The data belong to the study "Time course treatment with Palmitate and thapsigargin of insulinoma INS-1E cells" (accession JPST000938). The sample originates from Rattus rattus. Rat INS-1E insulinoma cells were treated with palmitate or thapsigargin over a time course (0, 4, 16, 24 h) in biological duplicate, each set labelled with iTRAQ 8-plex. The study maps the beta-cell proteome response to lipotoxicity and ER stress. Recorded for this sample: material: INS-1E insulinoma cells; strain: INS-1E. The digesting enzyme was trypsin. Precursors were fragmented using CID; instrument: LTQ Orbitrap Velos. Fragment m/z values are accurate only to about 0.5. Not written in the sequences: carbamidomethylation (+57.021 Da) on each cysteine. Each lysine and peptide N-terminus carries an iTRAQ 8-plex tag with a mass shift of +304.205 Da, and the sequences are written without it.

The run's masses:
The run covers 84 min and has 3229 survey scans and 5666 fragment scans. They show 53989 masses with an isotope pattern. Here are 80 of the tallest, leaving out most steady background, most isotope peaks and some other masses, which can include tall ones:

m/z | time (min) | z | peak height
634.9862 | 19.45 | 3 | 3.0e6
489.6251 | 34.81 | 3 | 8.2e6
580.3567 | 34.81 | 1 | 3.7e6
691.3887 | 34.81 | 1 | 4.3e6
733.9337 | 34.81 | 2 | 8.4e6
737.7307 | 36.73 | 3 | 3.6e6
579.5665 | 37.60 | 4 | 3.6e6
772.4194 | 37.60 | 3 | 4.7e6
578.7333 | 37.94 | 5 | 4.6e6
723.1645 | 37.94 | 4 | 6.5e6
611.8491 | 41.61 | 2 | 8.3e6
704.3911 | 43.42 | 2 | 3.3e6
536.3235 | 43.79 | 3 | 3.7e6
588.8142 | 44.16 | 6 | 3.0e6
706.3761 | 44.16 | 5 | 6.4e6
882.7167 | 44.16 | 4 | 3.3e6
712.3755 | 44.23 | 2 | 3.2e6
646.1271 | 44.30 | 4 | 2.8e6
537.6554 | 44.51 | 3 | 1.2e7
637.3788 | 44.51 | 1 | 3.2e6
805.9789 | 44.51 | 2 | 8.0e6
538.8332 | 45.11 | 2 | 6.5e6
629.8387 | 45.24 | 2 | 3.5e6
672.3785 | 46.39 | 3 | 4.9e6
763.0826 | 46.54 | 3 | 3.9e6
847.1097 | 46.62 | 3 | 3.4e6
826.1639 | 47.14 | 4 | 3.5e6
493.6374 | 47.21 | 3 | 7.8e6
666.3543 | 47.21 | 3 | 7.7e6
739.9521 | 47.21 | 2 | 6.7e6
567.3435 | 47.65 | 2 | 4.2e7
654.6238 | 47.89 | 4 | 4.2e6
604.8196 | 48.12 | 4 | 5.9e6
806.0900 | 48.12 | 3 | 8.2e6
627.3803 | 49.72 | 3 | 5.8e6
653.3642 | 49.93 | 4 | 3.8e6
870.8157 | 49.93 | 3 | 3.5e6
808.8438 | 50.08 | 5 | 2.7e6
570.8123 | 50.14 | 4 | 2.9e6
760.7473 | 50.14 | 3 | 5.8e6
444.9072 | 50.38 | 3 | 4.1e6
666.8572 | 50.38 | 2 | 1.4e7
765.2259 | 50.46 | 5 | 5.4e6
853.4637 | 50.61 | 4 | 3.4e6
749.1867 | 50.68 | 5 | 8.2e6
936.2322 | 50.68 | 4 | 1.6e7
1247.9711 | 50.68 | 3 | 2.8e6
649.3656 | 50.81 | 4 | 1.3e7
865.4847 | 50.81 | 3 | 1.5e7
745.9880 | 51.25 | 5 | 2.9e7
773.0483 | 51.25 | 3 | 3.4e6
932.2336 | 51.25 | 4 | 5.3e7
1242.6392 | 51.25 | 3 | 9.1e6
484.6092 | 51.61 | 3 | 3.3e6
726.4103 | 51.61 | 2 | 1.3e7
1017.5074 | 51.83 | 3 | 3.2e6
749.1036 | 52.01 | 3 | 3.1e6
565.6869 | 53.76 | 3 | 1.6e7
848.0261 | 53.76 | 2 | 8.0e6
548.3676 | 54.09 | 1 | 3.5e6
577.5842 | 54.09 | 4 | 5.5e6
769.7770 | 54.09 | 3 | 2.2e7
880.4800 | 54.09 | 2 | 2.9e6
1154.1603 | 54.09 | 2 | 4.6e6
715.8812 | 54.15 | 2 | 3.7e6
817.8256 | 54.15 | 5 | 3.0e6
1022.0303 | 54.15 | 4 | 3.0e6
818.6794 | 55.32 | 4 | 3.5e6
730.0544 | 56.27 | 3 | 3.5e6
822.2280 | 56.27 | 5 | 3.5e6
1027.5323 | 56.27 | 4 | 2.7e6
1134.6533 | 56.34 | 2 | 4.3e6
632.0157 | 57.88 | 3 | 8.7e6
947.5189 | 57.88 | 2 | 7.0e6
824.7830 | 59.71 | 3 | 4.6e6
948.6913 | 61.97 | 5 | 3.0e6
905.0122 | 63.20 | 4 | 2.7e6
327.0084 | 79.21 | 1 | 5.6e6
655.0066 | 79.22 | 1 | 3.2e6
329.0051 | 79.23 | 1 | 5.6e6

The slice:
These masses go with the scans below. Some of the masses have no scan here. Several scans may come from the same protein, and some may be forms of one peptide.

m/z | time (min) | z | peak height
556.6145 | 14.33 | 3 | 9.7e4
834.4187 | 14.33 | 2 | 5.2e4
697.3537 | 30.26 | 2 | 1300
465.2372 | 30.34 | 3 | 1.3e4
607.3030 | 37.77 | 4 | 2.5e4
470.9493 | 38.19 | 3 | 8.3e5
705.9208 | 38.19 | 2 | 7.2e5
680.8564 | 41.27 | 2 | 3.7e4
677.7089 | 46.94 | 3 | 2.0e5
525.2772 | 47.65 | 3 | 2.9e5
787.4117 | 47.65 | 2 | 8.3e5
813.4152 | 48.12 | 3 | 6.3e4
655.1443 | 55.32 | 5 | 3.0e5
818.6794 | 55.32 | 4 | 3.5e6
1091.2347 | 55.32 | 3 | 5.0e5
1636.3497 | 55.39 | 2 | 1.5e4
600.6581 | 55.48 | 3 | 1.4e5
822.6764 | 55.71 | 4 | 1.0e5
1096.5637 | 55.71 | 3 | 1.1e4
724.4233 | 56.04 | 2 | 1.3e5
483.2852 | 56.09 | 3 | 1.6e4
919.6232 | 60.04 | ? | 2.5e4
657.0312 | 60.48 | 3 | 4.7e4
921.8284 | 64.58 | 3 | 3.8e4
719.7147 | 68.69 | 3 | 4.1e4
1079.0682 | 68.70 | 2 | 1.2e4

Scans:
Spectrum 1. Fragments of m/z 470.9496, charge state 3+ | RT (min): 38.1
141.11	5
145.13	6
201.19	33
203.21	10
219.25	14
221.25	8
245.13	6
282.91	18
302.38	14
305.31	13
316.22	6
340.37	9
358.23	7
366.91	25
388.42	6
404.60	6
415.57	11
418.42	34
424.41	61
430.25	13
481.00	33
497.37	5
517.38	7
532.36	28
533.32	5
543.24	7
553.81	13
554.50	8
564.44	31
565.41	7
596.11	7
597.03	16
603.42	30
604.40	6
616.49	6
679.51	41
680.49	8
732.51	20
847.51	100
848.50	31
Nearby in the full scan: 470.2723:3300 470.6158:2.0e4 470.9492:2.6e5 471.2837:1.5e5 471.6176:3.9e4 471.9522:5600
Hits:
1. LNAEDIK (high)
Matched peaks:
b5 847.51
b5++ 424.41
y3 679.51
b1 418.42
b6++ 481.00
b5 isotope 848.50
y2 564.44
b3 603.42
b2 532.36
b4++ 366.91
b4 732.51
y2++ 282.91
b3++ 302.38
b5-H2O++ 415.57
y3++ 340.37
y3 isotope 680.49
y2 isotope 565.41
b3 isotope 604.40
b2 isotope 533.32
y6++ 497.37

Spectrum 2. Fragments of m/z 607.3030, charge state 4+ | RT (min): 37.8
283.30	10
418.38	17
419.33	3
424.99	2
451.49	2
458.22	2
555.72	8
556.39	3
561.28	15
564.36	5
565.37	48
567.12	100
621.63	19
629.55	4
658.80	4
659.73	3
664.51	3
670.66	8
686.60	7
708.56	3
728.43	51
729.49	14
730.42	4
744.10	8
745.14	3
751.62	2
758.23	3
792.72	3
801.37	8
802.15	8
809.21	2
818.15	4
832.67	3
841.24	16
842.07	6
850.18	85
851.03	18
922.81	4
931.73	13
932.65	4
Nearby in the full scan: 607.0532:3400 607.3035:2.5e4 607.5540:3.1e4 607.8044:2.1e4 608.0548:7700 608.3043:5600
Hits:
1. LM(+15.99)YPDDNMDM(+31.99)LQKR (low)
2. LM(+15.99)YPDDNM(+31.99)DMLQKR (very low)
Matched peaks for the leading candidate:
y11+++ 567.12
y11++ 850.18
b3 728.43
b2 565.37
y12+++ 621.63
b1 418.38
y11-H2O++ or y11-NH3++ 841.24
b3 isotope 729.49
y12++ 931.73
b2++ 283.30
y13+++ 670.66
y9++ 744.10
y10++ 801.37
y8++ 686.60
y7++ 629.55
b9++ 708.56
b1 isotope 419.33
y4++ 424.99

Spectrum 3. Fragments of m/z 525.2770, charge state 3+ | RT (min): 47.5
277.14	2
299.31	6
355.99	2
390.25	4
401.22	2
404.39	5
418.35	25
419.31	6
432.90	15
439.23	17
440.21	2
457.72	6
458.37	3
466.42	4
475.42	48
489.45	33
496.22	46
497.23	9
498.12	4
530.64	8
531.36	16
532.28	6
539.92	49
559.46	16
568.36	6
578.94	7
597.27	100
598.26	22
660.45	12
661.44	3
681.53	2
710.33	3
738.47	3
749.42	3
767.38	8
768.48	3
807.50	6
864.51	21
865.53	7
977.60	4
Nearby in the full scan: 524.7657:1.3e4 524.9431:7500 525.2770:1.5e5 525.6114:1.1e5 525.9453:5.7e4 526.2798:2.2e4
Hits:
1. ILEM(+15.99)GITGPEGH (high)
Matched peaks:
y6 597.27
b7++ 539.92
y5 496.22
b6++ 489.45
b1 418.35
y6 isotope 598.26
b5 864.51
y4 439.23
b2 531.36
b8-H2O++ 559.46
b5++ 432.90
b3 660.45
y5 isotope 497.23
y8 767.38
y11++ 578.94
b5 isotope 865.53
b4 807.50
b2 isotope 532.28
b8++ 568.36
b1 isotope 419.31
y6++ 299.31
y9++ 457.72
b6 977.60
a1 390.25
y7 710.33
y8-H2O 749.42
y8 isotope 768.48
b3 isotope 661.44
b10++ 681.53
y4 isotope 440.21

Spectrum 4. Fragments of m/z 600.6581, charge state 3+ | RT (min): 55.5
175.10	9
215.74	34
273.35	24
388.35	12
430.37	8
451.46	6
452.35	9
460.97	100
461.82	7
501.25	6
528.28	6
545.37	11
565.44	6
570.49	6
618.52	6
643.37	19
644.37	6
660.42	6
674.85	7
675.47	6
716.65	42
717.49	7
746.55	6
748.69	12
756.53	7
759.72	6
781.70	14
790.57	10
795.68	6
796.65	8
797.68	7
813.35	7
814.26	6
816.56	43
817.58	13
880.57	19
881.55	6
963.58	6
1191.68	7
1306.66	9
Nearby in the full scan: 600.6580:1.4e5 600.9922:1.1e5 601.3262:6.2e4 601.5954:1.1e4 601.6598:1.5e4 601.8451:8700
Hits:
1. M(+15.99)LSLDFLDDVRR (high)
Matched peaks:
y7++ 460.97
y3++ 215.74
y4++ 273.35
y5-NH3 643.37
b5 880.57
y4 545.37
b1 452.35
y1 175.10
y3 430.37
b11++ 813.35
y6-NH3 756.53
y11++ 674.85
y5-NH3 isotope 644.37
b2 565.44
b5 isotope 881.55
y5 660.42
y10++ 618.52
y4-NH3 528.28

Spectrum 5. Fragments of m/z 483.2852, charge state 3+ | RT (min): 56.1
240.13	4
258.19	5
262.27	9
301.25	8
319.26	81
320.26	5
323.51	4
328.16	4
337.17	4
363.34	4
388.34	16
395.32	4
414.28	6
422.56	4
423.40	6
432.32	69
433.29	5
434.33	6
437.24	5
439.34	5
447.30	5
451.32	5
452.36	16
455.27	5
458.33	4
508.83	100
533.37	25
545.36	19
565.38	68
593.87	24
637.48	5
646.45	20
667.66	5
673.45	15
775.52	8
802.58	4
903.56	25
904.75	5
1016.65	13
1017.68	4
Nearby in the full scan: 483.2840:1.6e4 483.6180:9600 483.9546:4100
Hits:
1. EVLEQLIGSR (high)
Matched peaks:
b6++ 508.83
y3 319.26
y4 432.32
b7++ 565.38
b5 903.56
b2 533.37
b8++ 593.87
b3 646.45
y5 545.36
b5++ 452.36
b4++ 388.34
y6 673.45
b6 1016.65
y2 262.27
b4 775.52
y3-H2O 301.25
b1 434.33
y4-H2O 414.28
b5 isotope 904.75
y4 isotope 433.29
b9++ 637.48
y6++ 337.17
y7 802.58
b6 isotope 1017.68
y8++ 458.33

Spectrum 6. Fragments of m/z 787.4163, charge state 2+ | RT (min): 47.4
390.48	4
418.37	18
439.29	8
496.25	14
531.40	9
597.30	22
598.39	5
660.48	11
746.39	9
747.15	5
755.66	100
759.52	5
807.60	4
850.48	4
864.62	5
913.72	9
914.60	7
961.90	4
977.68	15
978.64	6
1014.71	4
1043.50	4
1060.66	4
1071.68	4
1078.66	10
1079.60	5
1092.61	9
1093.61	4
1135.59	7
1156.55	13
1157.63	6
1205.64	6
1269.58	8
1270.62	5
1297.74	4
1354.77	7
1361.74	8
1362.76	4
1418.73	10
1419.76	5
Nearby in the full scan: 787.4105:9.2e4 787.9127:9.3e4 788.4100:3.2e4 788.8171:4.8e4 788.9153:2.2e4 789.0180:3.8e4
The same neutral mass as scan 3, at another charge and at about the same time. Shared peaks include that scan's b2, b3, b4, b5, b6, y4, y5 and y6.
Hits:
1. ILEM(+15.99)GITGPEGH (fairly high)
Matched peaks:
y6 597.30
b1 418.37
b6 977.68
y5 496.25
y11 1156.55
b3 660.48
b11 1418.73
b7 1078.66
b2 531.40
b10 1361.74
y4 439.29
b8 1135.59
b6 isotope 978.64
y11 isotope 1157.63
b11 isotope 1419.76
y6 isotope 598.39
b5 864.62
b7 isotope 1079.60
b7-H2O 1060.66
y10 1043.50
b10 isotope 1362.76
a1 390.48
b4 807.60

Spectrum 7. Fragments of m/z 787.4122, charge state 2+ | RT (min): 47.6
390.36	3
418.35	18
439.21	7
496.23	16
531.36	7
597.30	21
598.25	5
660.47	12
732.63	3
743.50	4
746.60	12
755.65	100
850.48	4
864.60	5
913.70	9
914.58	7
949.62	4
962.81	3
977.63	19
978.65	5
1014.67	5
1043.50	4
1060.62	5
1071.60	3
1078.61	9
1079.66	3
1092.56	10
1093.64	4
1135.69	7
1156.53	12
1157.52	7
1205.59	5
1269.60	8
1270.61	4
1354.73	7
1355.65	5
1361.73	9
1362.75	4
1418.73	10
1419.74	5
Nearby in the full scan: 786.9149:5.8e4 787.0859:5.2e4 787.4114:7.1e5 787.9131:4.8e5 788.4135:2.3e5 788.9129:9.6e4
The same neutral mass as scan 3, in a different charge state and at about the same time. Recurring here: that scan's b1, b2, b3, b5, b6, y4, y5 and y6.
Hits:
1. ILEM(+15.99)GITGPEGH (high)
Matched peaks:
y6 597.30
b6 977.63
b1 418.35
y5 496.23
b3 660.47
y11 1156.53
b11 1418.73
b10 1361.73
b7 1078.61
y11 isotope 1157.52
y4 439.21
b8 1135.69
b2 531.36
b6 isotope 978.65
b5 864.60
b11 isotope 1419.74
y6 isotope 598.25
b7-H2O 1060.62
a6 949.62
y10 1043.50
b10 isotope 1362.75
a1 390.36
b7 isotope 1079.66

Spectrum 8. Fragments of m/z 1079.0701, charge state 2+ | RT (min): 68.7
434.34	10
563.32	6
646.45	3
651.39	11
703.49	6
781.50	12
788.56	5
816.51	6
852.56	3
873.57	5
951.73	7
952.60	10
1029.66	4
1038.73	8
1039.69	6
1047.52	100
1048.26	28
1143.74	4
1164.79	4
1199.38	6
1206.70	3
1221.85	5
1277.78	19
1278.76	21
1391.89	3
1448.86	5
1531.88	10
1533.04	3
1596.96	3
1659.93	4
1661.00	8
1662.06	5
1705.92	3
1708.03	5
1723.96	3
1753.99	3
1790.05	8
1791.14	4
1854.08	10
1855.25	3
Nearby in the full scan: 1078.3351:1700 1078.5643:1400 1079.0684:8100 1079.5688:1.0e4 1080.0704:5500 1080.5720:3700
Hits:
1. EEM(+15.99)GIGGVLGLLW(+31.99)FQR (low)
Matched peaks:
y8-NH3 1047.52
y11 1277.78
y5 781.50
y4-NH3 651.39
b1 434.34
y7 951.73
b2 563.32
b13 1708.03
y15 1723.96
y15-H2O 1705.92
b9 1206.70
a5 852.56

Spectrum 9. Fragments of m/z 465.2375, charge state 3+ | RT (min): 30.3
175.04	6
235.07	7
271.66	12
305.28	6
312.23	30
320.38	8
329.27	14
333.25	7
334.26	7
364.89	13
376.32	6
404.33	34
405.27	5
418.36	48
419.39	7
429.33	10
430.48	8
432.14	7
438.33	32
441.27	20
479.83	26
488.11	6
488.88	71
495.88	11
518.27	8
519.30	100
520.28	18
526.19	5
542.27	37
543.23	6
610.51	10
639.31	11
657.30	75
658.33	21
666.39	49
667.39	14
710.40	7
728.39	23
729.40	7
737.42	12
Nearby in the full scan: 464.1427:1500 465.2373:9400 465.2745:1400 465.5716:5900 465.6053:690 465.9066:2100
Hits:
1. VDFADTEHR (high)
Matched peaks:
b2 519.30
y5 657.30
b3 666.39
y4 542.27
b1 404.33
y7++ 438.33
y2 312.23
y6 728.39
y5 isotope 658.33
y3 441.27
b2 isotope 520.28
b3 isotope 667.39
y5++ 329.27
y6++ 364.89
y4++ 271.66
b4 737.42
y5-H2O 639.31
y8++ 495.88
y7-H2O++ 429.33
b8++ 610.51
y6-H2O 710.40
y6 isotope 729.40
y1 175.04
y4 isotope 543.23
a1 376.32
b1 isotope 405.27

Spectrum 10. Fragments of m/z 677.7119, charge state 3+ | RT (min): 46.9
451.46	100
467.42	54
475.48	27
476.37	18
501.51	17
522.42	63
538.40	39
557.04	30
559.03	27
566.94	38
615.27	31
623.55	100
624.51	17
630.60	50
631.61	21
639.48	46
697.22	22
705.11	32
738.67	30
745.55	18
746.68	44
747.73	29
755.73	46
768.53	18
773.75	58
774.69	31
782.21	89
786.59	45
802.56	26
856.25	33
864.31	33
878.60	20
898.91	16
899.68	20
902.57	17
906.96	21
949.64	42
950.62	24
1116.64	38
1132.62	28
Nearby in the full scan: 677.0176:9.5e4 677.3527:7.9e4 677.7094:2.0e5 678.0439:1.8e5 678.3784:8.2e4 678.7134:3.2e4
Hits: unknown

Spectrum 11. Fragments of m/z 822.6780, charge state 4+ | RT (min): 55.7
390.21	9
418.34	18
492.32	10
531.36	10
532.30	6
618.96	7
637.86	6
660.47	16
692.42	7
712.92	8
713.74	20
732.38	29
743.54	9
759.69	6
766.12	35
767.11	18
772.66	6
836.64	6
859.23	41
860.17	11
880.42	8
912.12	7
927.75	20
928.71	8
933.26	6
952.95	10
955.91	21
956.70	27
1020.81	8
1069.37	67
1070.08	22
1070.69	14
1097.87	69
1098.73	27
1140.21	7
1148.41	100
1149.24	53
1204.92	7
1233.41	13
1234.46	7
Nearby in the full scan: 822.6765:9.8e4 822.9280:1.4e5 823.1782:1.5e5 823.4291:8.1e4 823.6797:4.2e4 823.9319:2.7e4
Relative to scan 6, the neutral mass is about 1713.86 Da heavier. Recurring here: that scan's b1, b2 and b3.
Hits:
1. ILEM(+31.99)GITGPEGHALSRPEELEAEAVFR (fairly high)
Matched peaks:
y21++ 1148.41
y20++ 1097.87
y19++ 1069.37
y15++ 859.23
y21+++ 766.12
y20+++ 732.38
y17++ 955.91
y16++ 927.75
b1 418.34
b3 660.47
y23++ 1233.41
b2 531.36
y4 492.32
b5 880.42
y18++ 1020.81
y6 692.42
y22++ 1204.92
y16+++ 618.96
y17+++ 637.86

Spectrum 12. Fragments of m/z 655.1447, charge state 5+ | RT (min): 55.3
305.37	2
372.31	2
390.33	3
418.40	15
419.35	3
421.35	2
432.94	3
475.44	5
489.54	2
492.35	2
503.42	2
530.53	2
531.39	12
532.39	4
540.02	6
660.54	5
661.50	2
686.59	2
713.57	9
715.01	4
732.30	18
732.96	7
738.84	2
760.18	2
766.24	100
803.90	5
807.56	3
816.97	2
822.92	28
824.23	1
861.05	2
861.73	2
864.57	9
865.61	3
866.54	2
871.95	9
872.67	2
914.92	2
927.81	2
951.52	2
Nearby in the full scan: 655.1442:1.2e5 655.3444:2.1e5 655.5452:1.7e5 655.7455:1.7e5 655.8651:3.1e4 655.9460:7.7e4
Against scan 6, this peptide measures about 1697.87 Da heavier. Recurring here: that scan's b1, b2, b3, b4 and b5.
Hits:
1. ILEM(+15.99)GITGPEGHALSRPEELEAEAVFR (fairly high)
Matched peaks:
y20+++ 732.30
b1 418.40
b2 531.39
b5 864.57
b3 660.54
y4-NH3 475.44
b1 isotope 419.35
a1 390.33
b5 isotope 865.61
b4 807.56
y4 492.35
b3 isotope 661.50

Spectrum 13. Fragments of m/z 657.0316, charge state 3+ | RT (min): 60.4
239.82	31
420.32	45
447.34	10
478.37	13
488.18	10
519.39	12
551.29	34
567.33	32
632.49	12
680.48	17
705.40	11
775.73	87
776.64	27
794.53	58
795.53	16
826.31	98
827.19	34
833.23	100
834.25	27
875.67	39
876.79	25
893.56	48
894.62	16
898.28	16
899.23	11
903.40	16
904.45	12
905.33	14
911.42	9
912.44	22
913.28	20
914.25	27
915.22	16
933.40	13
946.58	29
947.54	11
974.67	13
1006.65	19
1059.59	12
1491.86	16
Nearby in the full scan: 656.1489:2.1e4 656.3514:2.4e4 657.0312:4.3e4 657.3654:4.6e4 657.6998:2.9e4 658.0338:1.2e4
Hits:
1. DFINVILQEDFRR (high)
Matched peaks:
y12++ 775.73
b4 794.53
b5 893.56
b1 420.32
b7-H2O++ 551.29
b2 567.33
y3++ 239.82
b6 1006.65
b3 680.48
b5 isotope 894.62
b12++ 898.28
b4 isotope 795.53
b10 1491.86
y3 478.37
y8-NH3 1059.59
y5-NH3 705.40
b5++ 447.34

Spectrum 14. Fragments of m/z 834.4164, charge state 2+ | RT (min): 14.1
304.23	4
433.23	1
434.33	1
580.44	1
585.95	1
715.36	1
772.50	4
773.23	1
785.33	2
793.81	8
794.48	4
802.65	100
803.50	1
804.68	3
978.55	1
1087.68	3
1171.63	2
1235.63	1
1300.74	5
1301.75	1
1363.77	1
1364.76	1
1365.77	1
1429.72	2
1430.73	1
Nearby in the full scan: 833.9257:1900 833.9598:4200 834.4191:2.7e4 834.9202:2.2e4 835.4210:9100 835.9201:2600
Hits:
1. EM(+15.99)QLRQEEER (fairly high)
Matched peaks:
a4 794.48
y2 304.23
b4-H2O 804.68
y8 1087.68
b1 434.33
y3 433.23
b5 978.55

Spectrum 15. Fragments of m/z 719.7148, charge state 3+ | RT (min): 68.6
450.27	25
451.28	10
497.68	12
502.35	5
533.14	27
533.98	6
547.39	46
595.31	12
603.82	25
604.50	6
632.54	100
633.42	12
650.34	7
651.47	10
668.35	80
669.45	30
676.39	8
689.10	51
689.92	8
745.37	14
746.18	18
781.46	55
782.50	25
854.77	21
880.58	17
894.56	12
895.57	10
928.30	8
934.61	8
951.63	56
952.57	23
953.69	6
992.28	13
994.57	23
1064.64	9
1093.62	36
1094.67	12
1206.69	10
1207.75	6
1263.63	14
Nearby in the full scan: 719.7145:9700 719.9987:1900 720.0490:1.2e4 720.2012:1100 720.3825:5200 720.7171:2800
Hits:
1. EEM(+15.99)GIGGVLGLLW(+31.99)FQR (fairly high)
Matched peaks:
b10++ 632.54
y4 668.35
y7 951.63
y5 781.46
b11++ 689.10
b8++ 547.39
b8 1093.62
y4 isotope 669.45
y8++ 533.14
b9++ 603.82
y3 450.27
y5 isotope 782.50
y7 isotope 952.57
b7 994.57
b13++ 854.77
b5 880.58
b12++ 745.37
b10 1263.63
b15++ 992.28
b8 isotope 1094.67
y6 894.56
b9 1206.69
y3 isotope 451.28
y8 1064.64
y7-NH3 934.61
b14++ 928.30
y4-H2O 650.34
b9 isotope 1207.75

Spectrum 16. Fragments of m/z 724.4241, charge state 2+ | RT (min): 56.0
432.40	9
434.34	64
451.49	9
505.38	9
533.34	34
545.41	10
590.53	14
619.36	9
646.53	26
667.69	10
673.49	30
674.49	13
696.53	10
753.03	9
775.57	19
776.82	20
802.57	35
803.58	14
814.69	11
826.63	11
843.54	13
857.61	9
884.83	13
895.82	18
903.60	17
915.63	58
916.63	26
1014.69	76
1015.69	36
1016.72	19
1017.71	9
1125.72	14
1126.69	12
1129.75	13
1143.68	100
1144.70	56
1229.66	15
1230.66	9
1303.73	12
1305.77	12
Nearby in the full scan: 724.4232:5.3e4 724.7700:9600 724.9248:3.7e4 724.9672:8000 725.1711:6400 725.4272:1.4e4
The same neutral mass as scan 5, in a different charge state and at about the same time. The peaks in common include scan 5's b3, b4, b5, b6, y4, y5, y6 and y7.
Hits:
1. EVLEQLIGSR (high)
Matched peaks:
y9 1014.69
b1 434.34
y8 915.63
y9 isotope 1015.69
y7 802.57
b2 533.34
y6 673.49
b3 646.53
y8 isotope 916.63
b6 1016.72
b4 775.57
b5 903.60
y7 isotope 803.58
y6 isotope 674.49
b7 1129.75
y5 545.41
a2 505.38
b6 isotope 1017.71
y4 432.40

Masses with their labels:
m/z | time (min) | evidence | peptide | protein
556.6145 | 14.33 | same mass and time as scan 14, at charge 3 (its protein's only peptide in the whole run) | EM(+15.99)QLRQEEER | Sfpq (rests on one peptide)
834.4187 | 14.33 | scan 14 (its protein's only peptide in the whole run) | EM(+15.99)QLRQEEER | Sfpq (rests on one peptide)
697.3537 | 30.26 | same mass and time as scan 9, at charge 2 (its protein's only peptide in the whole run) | VDFADTEHR | Rbm15 (rests on one peptide)
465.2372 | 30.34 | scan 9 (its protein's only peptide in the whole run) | VDFADTEHR | Rbm15 (rests on one peptide)
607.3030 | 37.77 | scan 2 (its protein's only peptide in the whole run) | LM(+15.99)YPDDNMDM(+31.99)LQKR (site uncertain) | Ankle2 (rests on one peptide)
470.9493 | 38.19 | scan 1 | LNAEDIK | Acly
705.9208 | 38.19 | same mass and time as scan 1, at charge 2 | LNAEDIK | Acly
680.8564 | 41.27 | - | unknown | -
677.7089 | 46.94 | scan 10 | unknown | -
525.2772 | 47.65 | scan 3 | ILEM(+15.99)GITGPEGH | Crmp1
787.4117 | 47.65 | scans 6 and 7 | ILEM(+15.99)GITGPEGH | Crmp1
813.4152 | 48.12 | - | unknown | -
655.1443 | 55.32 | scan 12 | ILEM(+15.99)GITGPEGHALSRPEELEAEAVFR | Crmp1
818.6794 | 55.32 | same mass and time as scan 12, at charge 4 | ILEM(+15.99)GITGPEGHALSRPEELEAEAVFR | Crmp1
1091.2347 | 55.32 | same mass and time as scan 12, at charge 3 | ILEM(+15.99)GITGPEGHALSRPEELEAEAVFR | Crmp1
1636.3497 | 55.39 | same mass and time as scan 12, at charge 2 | ILEM(+15.99)GITGPEGHALSRPEELEAEAVFR | Crmp1
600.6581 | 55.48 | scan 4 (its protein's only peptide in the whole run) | M(+15.99)LSLDFLDDVRR | Sec11a (rests on one peptide)
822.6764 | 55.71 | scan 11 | ILEM(+31.99)GITGPEGHALSRPEELEAEAVFR | Crmp1
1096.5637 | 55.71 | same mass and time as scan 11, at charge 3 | ILEM(+31.99)GITGPEGHALSRPEELEAEAVFR | Crmp1
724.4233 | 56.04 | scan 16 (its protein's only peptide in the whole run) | EVLEQLIGSR | Amn1 (rests on one peptide)
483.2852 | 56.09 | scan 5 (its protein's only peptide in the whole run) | EVLEQLIGSR | Amn1 (rests on one peptide)
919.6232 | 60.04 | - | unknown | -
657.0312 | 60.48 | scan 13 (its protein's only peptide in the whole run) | DFINVILQEDFRR | Kalrn (rests on one peptide)
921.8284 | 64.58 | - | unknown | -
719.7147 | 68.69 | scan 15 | EEM(+15.99)GIGGVLGLLW(+31.99)FQR | Acly
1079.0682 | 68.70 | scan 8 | EEM(+15.99)GIGGVLGLLW(+31.99)FQR (only a guess) | Acly, if the peptide is right

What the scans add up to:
- Scans 1 and 15: 2 peptides of ATP-citrate synthase (Acly, P16638, Rattus norvegicus). These scans cover residues 160-166 and 864-879 of its 1100 residues. Scan 8 may belong here too.
- Scans 3, 6, 7, 11 and 12: 2 peptides of Dihydropyrimidinase-related protein 1 (Crmp1, Q62950, Rattus norvegicus). These scans cover residues 212-238 of its 572 residues.